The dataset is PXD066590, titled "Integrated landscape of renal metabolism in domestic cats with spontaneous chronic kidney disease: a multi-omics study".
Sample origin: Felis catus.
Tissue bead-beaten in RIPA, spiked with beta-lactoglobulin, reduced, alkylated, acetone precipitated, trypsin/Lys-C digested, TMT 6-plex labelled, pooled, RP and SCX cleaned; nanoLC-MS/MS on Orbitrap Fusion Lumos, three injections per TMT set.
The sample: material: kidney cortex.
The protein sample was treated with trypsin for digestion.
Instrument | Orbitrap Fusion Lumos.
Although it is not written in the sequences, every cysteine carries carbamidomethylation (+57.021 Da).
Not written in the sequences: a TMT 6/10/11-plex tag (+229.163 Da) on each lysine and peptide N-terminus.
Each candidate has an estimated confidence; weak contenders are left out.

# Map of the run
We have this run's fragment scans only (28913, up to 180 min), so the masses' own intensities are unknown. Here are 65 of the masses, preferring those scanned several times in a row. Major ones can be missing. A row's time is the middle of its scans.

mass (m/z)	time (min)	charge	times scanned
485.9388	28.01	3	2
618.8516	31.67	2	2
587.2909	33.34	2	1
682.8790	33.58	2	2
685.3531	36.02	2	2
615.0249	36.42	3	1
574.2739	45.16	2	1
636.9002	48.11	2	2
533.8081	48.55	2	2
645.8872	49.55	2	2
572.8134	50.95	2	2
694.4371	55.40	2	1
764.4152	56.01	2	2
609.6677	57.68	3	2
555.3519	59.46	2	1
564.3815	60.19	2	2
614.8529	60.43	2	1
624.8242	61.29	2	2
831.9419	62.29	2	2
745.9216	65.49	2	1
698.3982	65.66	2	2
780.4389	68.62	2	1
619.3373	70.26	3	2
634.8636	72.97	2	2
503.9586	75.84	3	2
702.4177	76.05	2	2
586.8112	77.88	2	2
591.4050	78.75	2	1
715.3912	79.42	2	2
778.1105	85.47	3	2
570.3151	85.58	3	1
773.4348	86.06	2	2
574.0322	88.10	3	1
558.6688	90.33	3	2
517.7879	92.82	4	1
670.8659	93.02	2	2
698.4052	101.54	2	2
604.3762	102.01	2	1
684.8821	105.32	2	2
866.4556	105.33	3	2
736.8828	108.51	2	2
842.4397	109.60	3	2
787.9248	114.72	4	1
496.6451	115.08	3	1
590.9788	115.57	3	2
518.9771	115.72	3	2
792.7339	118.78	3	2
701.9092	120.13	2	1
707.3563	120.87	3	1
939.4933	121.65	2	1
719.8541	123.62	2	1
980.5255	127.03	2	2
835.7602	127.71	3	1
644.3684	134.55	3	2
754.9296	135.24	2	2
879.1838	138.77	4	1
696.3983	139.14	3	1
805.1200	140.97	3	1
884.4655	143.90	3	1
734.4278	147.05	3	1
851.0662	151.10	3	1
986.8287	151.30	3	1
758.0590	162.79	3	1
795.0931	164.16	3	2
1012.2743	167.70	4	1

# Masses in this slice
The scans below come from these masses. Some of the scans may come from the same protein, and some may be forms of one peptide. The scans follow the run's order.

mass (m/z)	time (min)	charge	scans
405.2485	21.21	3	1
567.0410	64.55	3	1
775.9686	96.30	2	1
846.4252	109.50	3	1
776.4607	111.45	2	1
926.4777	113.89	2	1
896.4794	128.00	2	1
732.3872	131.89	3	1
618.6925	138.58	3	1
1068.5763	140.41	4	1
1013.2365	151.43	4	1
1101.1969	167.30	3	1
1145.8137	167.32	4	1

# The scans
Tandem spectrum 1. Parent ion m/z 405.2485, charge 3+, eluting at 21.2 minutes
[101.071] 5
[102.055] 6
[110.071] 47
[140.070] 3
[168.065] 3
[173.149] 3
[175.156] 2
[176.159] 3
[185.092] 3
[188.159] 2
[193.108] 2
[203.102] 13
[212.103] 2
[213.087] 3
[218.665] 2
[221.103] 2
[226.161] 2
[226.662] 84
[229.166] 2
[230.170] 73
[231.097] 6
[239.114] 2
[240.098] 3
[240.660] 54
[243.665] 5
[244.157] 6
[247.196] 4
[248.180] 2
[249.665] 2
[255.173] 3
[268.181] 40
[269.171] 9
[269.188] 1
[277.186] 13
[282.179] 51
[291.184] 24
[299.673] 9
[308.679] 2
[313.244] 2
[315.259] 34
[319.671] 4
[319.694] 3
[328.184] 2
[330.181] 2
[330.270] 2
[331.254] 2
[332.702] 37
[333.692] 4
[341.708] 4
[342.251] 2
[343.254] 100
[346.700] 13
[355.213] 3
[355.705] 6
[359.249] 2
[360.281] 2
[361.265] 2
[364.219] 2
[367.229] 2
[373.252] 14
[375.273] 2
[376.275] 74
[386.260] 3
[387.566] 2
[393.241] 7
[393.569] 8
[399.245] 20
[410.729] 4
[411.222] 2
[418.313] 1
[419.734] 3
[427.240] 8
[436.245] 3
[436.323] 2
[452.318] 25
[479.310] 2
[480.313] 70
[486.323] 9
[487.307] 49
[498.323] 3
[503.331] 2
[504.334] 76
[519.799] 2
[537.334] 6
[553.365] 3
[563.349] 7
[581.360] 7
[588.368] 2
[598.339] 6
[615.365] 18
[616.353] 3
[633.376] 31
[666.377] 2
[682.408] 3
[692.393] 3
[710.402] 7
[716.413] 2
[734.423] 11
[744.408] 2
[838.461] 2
Putative peptide: HIDPSGK with an M+2 precursor
Confidence: 25%
Alternative assignments: n/a
Peak annotations:
y1+ 376.275
b1+ 367.229
b2+ 480.313
b2++ 240.660
b4+ 692.393
b4++ 346.700
y1-NH3+ 359.249
a2+ 452.318
imm H 110.071
whole tag 230.170

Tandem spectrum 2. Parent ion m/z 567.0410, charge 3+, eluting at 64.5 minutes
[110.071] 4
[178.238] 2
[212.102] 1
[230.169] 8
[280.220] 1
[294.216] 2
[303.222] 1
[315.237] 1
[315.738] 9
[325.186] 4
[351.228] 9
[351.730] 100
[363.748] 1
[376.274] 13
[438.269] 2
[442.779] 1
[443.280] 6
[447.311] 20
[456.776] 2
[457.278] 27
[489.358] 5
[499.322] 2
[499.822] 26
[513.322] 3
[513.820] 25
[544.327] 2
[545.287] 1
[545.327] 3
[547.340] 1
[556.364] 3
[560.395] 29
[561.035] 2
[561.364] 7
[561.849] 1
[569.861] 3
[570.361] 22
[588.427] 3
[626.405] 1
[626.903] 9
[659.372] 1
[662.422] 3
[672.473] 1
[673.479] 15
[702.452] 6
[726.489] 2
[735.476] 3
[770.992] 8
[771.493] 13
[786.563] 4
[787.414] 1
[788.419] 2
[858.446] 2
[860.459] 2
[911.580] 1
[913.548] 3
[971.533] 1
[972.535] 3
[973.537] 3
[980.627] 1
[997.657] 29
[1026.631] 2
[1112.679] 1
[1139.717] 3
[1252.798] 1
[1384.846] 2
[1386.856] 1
Putative peptide: KDPNIIIAK
Confidence: 99%
Alternative assignments: n/a
Peak annotations:
y1+ 376.274
y2+ 447.311
y3+ 560.395
y4+ 673.479
y5+ 786.563
y7+ 997.657
y8+ 1112.679
b1++ 294.216
b2+ 702.452
b2++ 351.730
b4+ 913.548
b4++ 457.278
b5+ 1026.631
b5++ 513.820
b6+ 1139.717
b6++ 570.361
b7+ 1252.798
b7++ 626.903
b8++ 662.422
y7-NH3+ 980.627
b6-NH3++ 561.849
precursor-H2O+++ 561.035
precursor-NH3+++ 561.364
int. PN 212.102
int. PNI 325.186
int. PNII 438.269
whole tag 230.169
Likely also present: GSGNLEAIHVIK [z=3] - y2+ 489.358, b4+ 545.287, y3+ 588.427, b6+ 787.414, b7+ 858.446, b8+ 971.533

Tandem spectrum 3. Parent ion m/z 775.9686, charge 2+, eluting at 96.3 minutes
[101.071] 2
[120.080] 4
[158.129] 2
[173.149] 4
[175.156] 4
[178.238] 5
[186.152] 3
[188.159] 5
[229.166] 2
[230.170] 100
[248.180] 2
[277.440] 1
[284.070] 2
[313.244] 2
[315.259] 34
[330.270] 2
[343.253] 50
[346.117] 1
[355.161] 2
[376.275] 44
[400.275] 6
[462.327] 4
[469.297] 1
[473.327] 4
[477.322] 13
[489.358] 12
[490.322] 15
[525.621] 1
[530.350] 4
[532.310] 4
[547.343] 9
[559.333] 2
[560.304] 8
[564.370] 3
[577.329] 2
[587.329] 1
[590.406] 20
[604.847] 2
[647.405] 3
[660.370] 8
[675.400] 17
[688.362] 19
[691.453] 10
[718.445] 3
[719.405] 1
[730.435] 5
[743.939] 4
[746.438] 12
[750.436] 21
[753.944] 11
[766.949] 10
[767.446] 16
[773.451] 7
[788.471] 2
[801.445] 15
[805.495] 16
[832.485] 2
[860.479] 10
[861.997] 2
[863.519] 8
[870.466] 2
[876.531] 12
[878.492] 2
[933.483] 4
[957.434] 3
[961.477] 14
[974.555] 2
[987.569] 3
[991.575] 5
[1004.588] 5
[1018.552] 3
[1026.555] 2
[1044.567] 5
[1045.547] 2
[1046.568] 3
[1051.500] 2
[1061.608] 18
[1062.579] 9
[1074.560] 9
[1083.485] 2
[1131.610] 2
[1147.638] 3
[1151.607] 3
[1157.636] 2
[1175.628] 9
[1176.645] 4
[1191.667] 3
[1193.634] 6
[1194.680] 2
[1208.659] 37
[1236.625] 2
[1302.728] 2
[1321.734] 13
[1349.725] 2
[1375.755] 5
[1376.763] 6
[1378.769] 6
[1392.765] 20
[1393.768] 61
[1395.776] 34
Putative peptide: IFGQANTTLK
Confidence: 99%
Alternative assignments: n/a
Peak annotations:
y1+ 376.275
y2+ 489.358
y3+ 590.406
y4+ 691.453
y5+ 805.495
y6+ 876.531
y7+ 1004.588
y8+ 1061.608
y9++ 604.847
b1+ 343.253
b2+ 490.322
b3+ 547.343
b4+ 675.400
b5+ 746.438
b6+ 860.479
b8+ 1062.579
y5-NH3+ 788.471
y7-NH3+ 987.569
b8-H2O+ 1044.567
b8-NH3+ 1045.547
a1+ 315.259
a2+ 462.327
a4+ 647.405
a5+ 718.445
a6+ 832.485
imm Q 101.071
imm F 120.080
whole tag 230.170
Likely also present: LGCQICLTK [z=2] - b2+ 400.275, y2+ 477.322, b3+ 560.304, b4+ 688.362, y4+ 750.436, b5+ 801.445, y5+ 863.519, b6+ 961.477, y6+ 991.575, b7+ 1074.560, y7+ 1151.607

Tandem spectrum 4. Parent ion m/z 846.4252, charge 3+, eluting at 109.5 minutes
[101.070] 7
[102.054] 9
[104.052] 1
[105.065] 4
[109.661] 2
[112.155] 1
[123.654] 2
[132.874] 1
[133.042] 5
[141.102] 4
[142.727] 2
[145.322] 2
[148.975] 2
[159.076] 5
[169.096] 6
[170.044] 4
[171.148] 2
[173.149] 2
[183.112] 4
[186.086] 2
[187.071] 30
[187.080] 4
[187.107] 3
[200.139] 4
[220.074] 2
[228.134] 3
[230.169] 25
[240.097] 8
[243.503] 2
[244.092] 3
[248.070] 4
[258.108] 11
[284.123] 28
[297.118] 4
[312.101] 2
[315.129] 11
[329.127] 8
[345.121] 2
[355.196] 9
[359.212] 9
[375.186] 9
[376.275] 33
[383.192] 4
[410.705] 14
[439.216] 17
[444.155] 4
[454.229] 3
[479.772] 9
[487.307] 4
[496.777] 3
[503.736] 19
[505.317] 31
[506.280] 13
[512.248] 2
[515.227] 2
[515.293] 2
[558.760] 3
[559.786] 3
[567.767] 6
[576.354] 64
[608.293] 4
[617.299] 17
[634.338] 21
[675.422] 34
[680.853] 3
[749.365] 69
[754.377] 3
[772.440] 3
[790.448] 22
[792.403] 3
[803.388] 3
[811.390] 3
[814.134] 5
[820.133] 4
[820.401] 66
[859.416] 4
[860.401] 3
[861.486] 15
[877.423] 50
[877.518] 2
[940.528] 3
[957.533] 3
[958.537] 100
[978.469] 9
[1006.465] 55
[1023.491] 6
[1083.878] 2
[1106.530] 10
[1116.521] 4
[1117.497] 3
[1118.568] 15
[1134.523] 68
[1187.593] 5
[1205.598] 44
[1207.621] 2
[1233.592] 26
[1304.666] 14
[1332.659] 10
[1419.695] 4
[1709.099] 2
Putative peptide: EFQDAGEQVVSCPADVAEK
Confidence: 99%
Alternative assignments: n/a
Peak annotations:
y1+ 376.275
y2+ 505.317
y3+ 576.354
y4+ 675.422
y5+ 790.448
y6+ 861.486
y7+ 958.537
y7++ 479.772
y8+ 1118.568
y8++ 559.786
y9+ 1205.598
y10+ 1304.666
b1+ 359.212
b2+ 506.280
b3+ 634.338
b4+ 749.365
b5+ 820.401
b6+ 877.423
b7+ 1006.465
b8+ 1134.523
b9+ 1233.592
b10+ 1332.659
b11+ 1419.695
y2-H2O+ 487.307
y5-H2O+ 772.440
y7-H2O+ 940.528
y9-H2O+ 1187.593
b6-H2O+ 859.416
b6-NH3+ 860.401
b8-H2O+ 1116.521
b8-NH3+ 1117.497
a5+ 792.403
a7+ 978.469
a8+ 1106.530
int. PA-CO 141.102
int. DA-CO 159.076
int. PA 169.096
int. DA 187.071
int. VS 187.107
int. QV-CO 200.139
int. SC-CO 220.074
int. QV 228.134
int. EQ-H2O 240.097
int. QD 244.092
int. SC 248.070
int. EQ 258.108
int. PAD 284.123
int. QDA 315.129
int. CPA 329.127
int. SCP 345.121
int. PADV 383.192
int. CPAD 444.155
int. PADVA 454.229
imm Q 101.070
imm E 102.054
imm C(cam) 133.042
whole tag 230.169

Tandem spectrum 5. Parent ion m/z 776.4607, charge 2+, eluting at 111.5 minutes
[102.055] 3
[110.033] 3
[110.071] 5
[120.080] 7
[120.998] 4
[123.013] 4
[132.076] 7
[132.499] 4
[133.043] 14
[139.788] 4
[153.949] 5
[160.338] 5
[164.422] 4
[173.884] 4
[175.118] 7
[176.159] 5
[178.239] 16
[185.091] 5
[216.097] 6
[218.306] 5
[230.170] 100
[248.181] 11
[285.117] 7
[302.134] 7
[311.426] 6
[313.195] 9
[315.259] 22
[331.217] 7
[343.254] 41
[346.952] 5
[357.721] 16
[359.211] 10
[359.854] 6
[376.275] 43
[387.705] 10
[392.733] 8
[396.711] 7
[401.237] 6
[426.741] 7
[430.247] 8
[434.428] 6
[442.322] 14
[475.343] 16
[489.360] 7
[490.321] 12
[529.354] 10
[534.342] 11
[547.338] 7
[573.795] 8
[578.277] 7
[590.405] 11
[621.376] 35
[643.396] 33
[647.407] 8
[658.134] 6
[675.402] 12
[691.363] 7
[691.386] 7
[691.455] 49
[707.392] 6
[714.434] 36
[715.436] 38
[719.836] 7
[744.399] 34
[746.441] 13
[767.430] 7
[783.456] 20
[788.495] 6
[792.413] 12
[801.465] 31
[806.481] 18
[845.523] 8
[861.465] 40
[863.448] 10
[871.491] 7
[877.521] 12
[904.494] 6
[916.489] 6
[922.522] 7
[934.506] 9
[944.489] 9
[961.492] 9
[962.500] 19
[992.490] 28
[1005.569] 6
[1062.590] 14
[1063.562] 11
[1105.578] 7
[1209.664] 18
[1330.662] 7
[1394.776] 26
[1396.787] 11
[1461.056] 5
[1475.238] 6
Against scan 3, the neutral mass is about 0.98 Da heavier. Shared peaks include scan 3's b2+, b3+, b4+, b5+, y1+, y2+, y3+ and y4+. Moved by the same mass: scan 3's b6+ to 861.465, b8+ to 1063.562, y5+ to 806.481, y6+ to 877.521, y7+ to 1005.569.
Putative peptide: IFGQAN[+0.9840]TTLK
Confidence: 99%
Alternative assignments: n/a
Peak annotations:
y1+ 376.275
y2+ 489.360
y3+ 590.405
y4+ 691.455
y5+ 806.481
y6+ 877.521
y7+ 1005.569
y8+ 1062.590
y9+ 1209.664
b1+ 343.254
b2+ 490.321
b3+ 547.338
b4+ 675.402
b5+ 746.441
b6+ 861.465
b8+ 1063.562
a1+ 315.259
a4+ 647.407
imm F 120.080
whole tag 230.170

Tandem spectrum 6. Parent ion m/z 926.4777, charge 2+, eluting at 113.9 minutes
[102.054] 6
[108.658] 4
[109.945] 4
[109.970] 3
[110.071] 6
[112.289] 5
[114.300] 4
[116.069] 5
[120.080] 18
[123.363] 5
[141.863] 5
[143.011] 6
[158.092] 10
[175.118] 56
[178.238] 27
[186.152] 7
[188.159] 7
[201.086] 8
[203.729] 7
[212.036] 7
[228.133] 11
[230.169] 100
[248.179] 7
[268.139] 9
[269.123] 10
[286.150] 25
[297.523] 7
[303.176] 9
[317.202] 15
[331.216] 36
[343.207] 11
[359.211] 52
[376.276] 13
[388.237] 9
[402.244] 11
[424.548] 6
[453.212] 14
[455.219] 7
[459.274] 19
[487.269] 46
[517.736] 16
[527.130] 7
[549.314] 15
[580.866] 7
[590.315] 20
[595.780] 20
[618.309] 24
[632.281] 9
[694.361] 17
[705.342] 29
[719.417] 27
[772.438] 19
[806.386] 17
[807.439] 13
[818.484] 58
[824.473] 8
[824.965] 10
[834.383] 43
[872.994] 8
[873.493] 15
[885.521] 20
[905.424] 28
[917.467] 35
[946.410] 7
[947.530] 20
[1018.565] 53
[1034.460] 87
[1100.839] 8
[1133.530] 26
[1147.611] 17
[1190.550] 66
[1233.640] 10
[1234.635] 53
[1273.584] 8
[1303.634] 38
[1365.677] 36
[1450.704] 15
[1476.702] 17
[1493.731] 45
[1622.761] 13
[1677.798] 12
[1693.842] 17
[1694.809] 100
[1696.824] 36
Putative peptide: EQMSEAEVGIFVQR
Confidence: 99%
Alternative assignments: n/a
Peak annotations:
y1+ 175.118
y2+ 303.176
y3+ 402.244
y4+ 549.314
y6+ 719.417
y7+ 818.484
y8+ 947.530
y9+ 1018.565
y10+ 1147.611
y11+ 1234.635
y12+ 1365.677
y13+ 1493.731
b1+ 359.211
b2+ 487.269
b3+ 618.309
b4+ 705.342
b5+ 834.383
b6+ 905.424
b7+ 1034.460
b8+ 1133.530
b9+ 1190.550
b10+ 1303.634
b11+ 1450.704
y1-NH3+ 158.092
y2-NH3+ 286.150
y13-NH3+ 1476.702
a1+ 331.216
a2+ 459.274
a3+ 590.315
a5+ 806.386
precursor-H2O++ 917.467
int. EA 201.086
int. VQ 228.133
imm E 102.054
imm F 120.080
whole tag 230.169

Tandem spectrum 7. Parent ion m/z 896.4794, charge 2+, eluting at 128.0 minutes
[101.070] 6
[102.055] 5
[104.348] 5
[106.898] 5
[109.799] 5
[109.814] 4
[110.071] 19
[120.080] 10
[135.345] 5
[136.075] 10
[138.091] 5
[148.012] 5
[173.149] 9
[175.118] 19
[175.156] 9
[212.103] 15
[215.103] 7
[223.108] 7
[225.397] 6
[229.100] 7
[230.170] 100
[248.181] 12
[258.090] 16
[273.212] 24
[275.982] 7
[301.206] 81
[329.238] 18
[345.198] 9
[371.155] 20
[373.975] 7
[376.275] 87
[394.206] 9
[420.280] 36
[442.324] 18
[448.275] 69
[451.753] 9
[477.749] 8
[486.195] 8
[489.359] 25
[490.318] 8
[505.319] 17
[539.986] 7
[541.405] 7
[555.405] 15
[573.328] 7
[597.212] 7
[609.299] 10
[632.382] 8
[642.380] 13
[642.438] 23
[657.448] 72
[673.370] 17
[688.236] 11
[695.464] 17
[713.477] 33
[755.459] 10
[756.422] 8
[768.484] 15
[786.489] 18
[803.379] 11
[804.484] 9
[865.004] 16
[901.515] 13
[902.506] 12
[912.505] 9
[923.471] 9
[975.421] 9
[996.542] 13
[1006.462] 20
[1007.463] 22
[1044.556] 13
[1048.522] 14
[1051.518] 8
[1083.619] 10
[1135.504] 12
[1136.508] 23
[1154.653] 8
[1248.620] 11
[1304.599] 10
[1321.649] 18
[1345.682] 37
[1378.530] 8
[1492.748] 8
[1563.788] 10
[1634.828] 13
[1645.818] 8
Putative peptide: AFPCWDEPAIK
Confidence: 99%
Alternative assignments: n/a
Peak annotations:
y1+ 376.275
y2+ 489.359
y4+ 657.448
y5+ 786.489
y6+ 901.515
b1+ 301.206
b2+ 448.275
b6+ 1006.462
b7+ 1135.504
y5-H2O+ 768.484
a1+ 273.212
a2+ 420.280
int. PCWDE 688.236
imm E 102.055
imm F 120.080
whole tag 230.170
b6+ isotope 1007.463

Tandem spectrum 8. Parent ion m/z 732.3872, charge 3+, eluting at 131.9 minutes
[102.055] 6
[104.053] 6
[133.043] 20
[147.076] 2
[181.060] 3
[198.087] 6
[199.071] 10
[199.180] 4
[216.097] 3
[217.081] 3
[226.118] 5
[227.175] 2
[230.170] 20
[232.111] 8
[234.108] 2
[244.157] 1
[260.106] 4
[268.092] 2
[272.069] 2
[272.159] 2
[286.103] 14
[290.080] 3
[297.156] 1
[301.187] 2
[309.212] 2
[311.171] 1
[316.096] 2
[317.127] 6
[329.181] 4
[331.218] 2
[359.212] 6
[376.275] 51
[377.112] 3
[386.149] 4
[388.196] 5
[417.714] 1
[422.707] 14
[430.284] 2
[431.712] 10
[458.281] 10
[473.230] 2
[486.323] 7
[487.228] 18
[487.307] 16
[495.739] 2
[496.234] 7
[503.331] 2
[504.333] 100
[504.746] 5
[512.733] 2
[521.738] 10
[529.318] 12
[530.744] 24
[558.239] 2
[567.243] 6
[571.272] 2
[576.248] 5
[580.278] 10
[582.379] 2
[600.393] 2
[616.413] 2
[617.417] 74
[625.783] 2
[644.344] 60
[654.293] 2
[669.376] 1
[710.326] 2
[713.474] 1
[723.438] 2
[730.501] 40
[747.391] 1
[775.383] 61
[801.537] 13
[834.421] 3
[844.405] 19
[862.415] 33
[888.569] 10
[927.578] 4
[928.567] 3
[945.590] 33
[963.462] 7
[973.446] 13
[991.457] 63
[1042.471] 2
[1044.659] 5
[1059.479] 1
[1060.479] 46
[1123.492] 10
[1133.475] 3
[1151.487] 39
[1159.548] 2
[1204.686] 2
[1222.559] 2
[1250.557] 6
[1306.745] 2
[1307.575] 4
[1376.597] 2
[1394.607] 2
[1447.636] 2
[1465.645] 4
Putative peptide: EVADMSECVGSALIQK
Confidence: 99%
Alternative assignments: n/a
Peak annotations:
y1+ 376.275
y2+ 504.333
y3+ 617.417
y3++ 309.212
y4+ 730.501
y5+ 801.537
y6+ 888.569
y7+ 945.590
y8+ 1044.659
y9+ 1204.686
b1+ 359.212
b2+ 458.281
b3+ 529.318
b4+ 644.344
b5+ 775.383
b6+ 862.415
b7+ 991.457
b8+ 1151.487
b9+ 1250.557
b10+ 1307.575
b11+ 1394.607
b12+ 1465.645
y2-H2O+ 486.323
y2-NH3+ 487.307
y2-NH3++ 244.157
y3-NH3+ 600.393
y4-NH3+ 713.474
y7-H2O+ 927.578
y7-NH3+ 928.567
b6-H2O+ 844.405
b7-H2O+ 973.446
b8-H2O+ 1133.475
b11-H2O+ 1376.597
b12-H2O+ 1447.636
a1+ 331.218
a2+ 430.284
a5+ 747.391
a6+ 834.421
a7+ 963.462
a8+ 1123.492
a9+ 1222.559
int. GSA-H2O 198.087
int. SE-H2O 199.071
int. LI-CO 199.180
int. GSA 216.097
int. SE 217.081
int. LI 227.175
int. CV-CO 232.111
int. CV 260.106
int. EC-H2O 272.069
int. SAL 272.159
int. EC 290.080
int. CVG 317.127
int. GSAL 329.181
int. SEC 377.112
imm E 102.055
imm M 104.053
imm C(cam) 133.043
whole tag 230.170

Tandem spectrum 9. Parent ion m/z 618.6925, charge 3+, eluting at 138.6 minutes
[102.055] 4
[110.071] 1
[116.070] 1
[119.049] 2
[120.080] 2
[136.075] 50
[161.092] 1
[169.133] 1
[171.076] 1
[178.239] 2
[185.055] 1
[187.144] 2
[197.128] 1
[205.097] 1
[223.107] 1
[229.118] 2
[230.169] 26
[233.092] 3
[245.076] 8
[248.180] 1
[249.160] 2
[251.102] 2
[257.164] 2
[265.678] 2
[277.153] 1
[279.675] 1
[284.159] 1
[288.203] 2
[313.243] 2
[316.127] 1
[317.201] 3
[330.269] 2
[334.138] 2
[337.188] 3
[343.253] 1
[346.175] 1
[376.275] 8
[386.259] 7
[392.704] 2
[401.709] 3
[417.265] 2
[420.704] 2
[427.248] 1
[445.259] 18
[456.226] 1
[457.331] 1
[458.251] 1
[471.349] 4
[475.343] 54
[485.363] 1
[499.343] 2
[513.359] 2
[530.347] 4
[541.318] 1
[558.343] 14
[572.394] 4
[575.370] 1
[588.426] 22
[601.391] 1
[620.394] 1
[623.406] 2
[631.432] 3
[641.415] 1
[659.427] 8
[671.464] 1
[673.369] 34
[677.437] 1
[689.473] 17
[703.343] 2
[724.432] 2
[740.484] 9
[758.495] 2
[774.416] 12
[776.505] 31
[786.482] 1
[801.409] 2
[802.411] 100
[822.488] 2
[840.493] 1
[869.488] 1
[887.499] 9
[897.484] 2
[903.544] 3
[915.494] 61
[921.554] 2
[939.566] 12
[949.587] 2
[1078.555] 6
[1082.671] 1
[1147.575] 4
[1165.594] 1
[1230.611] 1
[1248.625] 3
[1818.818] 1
Putative peptide: SQIDELYSTIKV
Confidence: 99%
Alternative assignments: n/a
Peak annotations:
y2+ 475.343
y3+ 588.426
y4+ 689.473
y5+ 776.505
y6+ 939.566
b1+ 317.201
b2+ 445.259
b3+ 558.343
b4+ 673.369
b5+ 802.411
b6+ 915.494
b7+ 1078.555
b8+ 1165.594
y2-H2O+ 457.331
y4-H2O+ 671.464
y5-H2O+ 758.495
y6-H2O+ 921.554
b2-H2O+ 427.248
b3-NH3+ 541.318
b6-H2O+ 897.484
b8-H2O+ 1147.575
b9-H2O+ 1248.625
a2+ 417.265
a3+ 530.347
a5+ 774.416
a6+ 887.499
int. YS-CO 223.107
int. ID 229.118
int. YS-H2O 233.092
int. DE 245.076
int. LY-CO 249.160
int. YS 251.102
int. LY 277.153
int. IK 471.349
int. TIK 572.394
int. STIK 659.427
imm E 102.055
imm Y 136.075
whole tag 230.169

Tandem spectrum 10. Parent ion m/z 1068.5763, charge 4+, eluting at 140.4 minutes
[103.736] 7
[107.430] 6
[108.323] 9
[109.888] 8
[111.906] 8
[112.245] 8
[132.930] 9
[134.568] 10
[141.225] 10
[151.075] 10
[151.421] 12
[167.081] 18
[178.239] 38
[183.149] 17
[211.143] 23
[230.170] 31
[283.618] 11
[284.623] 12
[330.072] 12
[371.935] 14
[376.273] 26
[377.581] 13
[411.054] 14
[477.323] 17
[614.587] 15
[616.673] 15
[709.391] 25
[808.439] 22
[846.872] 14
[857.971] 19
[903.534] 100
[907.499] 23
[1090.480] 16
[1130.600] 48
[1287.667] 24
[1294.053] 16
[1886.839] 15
Putative peptide: no confident match

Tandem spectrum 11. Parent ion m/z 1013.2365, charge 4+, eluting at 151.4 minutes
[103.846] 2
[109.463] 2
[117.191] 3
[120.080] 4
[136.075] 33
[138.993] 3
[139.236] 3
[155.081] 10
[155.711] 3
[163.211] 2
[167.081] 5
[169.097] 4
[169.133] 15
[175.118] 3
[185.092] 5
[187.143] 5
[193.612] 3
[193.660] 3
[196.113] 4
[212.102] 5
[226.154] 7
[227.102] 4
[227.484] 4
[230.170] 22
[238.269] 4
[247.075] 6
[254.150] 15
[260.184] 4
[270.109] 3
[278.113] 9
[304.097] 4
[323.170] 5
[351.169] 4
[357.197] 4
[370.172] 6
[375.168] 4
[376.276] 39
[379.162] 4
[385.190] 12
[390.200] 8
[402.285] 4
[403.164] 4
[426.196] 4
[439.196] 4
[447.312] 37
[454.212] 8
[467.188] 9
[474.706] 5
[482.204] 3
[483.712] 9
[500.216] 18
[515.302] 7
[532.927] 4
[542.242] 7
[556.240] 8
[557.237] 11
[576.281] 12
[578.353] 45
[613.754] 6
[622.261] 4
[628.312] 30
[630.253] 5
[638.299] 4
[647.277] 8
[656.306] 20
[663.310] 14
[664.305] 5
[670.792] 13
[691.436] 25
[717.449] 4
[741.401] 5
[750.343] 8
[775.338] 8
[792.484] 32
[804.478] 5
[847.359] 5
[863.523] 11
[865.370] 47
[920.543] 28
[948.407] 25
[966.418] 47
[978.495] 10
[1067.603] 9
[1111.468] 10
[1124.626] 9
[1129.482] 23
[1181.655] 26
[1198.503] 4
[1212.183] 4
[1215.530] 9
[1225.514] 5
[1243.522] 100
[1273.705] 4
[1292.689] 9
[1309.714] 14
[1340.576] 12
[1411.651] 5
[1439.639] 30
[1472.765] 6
Putative peptide: CWSSDTYNPVPGVMDGVPSANNYQGGFGATLMAK
Confidence: 99%
Alternative assignments: n/a
Peak annotations:
y1+ 376.276
y2+ 447.312
y3+ 578.353
y4+ 691.436
y5+ 792.484
y6+ 863.523
y7+ 920.543
y8+ 1067.603
y9+ 1124.626
y10+ 1181.655
y11+ 1309.714
y12+ 1472.765
y17++ 978.495
b1+ 390.200
b2+ 576.281
b3+ 663.310
b4+ 750.343
b5+ 865.370
b6+ 966.418
b7+ 1129.482
b8+ 1243.522
b9+ 1340.576
b10+ 1439.639
y11-NH3+ 1292.689
b5-H2O+ 847.359
b6-H2O+ 948.407
b7-H2O+ 1111.468
b8-H2O+ 1225.514
a8+ 1215.530
a10+ 1411.651
int. PG 155.081
int. PS-H2O 167.081
int. PS 185.092
int. NP 212.102
int. MD 247.075
int. VPG 254.150
int. YN 278.113
int. MDG 304.097
int. PSAN 370.172
int. YNP 375.168
int. TYN 379.162
int. PGVM 385.190
int. GVMD 403.164
int. PGVMD 500.216
int. PGVMDG 557.237
int. PSANNY 647.277
imm F 120.080
imm Y 136.075
whole tag 230.170

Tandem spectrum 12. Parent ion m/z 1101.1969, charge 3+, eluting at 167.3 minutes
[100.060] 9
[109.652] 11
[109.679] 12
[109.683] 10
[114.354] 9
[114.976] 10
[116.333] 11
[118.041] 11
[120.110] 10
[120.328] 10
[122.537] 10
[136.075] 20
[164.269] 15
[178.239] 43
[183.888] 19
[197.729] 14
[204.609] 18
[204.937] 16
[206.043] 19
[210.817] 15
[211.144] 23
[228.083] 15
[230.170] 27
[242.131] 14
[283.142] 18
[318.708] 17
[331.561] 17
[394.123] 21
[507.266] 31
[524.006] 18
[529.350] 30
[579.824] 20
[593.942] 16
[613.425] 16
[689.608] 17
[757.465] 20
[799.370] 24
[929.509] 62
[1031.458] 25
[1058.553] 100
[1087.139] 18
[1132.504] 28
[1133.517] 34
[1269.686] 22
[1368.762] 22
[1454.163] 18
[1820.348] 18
Putative peptide: SVLLDGDEPLVYFYDDVTTMYEGFQR
Confidence: 90%
Alternative assignments: n/a
Peak annotations:
y4+ 507.266
y6+ 799.370
y8+ 1031.458
y9+ 1132.504
b3+ 529.350
b5+ 757.465
b7+ 929.509
b8+ 1058.553
int. YDD 394.123
imm Y 136.075
whole tag 230.170
y9+ isotope 1133.517

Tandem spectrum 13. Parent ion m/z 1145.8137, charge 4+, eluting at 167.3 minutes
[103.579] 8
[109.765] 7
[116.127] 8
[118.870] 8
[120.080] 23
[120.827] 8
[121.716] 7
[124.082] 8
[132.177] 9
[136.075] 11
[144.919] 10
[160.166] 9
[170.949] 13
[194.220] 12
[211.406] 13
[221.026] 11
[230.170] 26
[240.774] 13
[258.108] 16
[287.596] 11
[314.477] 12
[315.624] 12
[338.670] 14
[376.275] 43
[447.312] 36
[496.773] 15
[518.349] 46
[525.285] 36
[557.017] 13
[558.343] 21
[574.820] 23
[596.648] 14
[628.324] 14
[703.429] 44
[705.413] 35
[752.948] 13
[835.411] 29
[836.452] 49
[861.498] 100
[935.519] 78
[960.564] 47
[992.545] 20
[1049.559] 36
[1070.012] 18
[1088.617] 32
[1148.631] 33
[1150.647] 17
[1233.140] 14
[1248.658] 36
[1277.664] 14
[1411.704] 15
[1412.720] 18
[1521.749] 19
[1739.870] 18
Putative peptide: NLTFMVGGVEDEFAAAQELLGCMGSNVVYCGAVGTGQAAK
Confidence: 90%
Alternative assignments: n/a
Peak annotations:
y1+ 376.275
y2+ 447.312
y3+ 518.349
y5+ 703.429
y7+ 861.498
y8+ 960.564
y10+ 1088.617
y11+ 1248.658
y12+ 1411.704
b3+ 558.343
b4+ 705.413
b5+ 836.452
b6+ 935.519
b7+ 992.545
b8+ 1049.559
b9+ 1148.631
b10+ 1277.664
b12+ 1521.749
int. QE 258.108
imm F 120.080
imm Y 136.075
whole tag 230.170

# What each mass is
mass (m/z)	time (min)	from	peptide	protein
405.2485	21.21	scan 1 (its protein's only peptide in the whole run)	HIDPSGK with an M+2 precursor (only a guess)	PRELID3B, if the peptide is right (rests on one peptide)
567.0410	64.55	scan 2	KDPNIIIAK	PDIA3
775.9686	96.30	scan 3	IFGQANTTLK	ACSL1
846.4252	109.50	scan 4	EFQDAGEQVVSCPADVAEK	HIBADH
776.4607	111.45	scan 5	IFGQAN[+0.9840]TTLK	ACSL1
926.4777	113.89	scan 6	EQMSEAEVGIFVQR	ECHDC2
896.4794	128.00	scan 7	AFPCWDEPAIK	NPEPPS
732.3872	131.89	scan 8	EVADMSECVGSALIQK	ACSL1
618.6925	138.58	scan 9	SQIDELYSTIKV	ACSL1
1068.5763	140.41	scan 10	not assigned	-
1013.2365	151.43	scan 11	CWSSDTYNPVPGVMDGVPSANNYQGGFGATLMAK	HIBADH
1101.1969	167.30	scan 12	SVLLDGDEPLVYFYDDVTTMYEGFQR	ACSL1
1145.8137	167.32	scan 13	NLTFMVGGVEDEFAAAQELLGCMGSNVVYCGAVGTGQAAK	HIBADH

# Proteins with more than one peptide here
- Scans 3, 5, 8, 9 and 12: 4 peptides of Long-chain-fatty-acid--CoA ligase (ACSL1, A0ABI7X0L3). These scans cover residues 73-98, 125-140, 377-386 and 687-698 of its 698 residues.
- Scans 4, 11 and 13: 3 peptides of 3-hydroxyisobutyrate dehydrogenase (HIBADH, A0ABI7XB76). These scans cover residues 77-95, 170-209 and 251-284 of its 336 residues.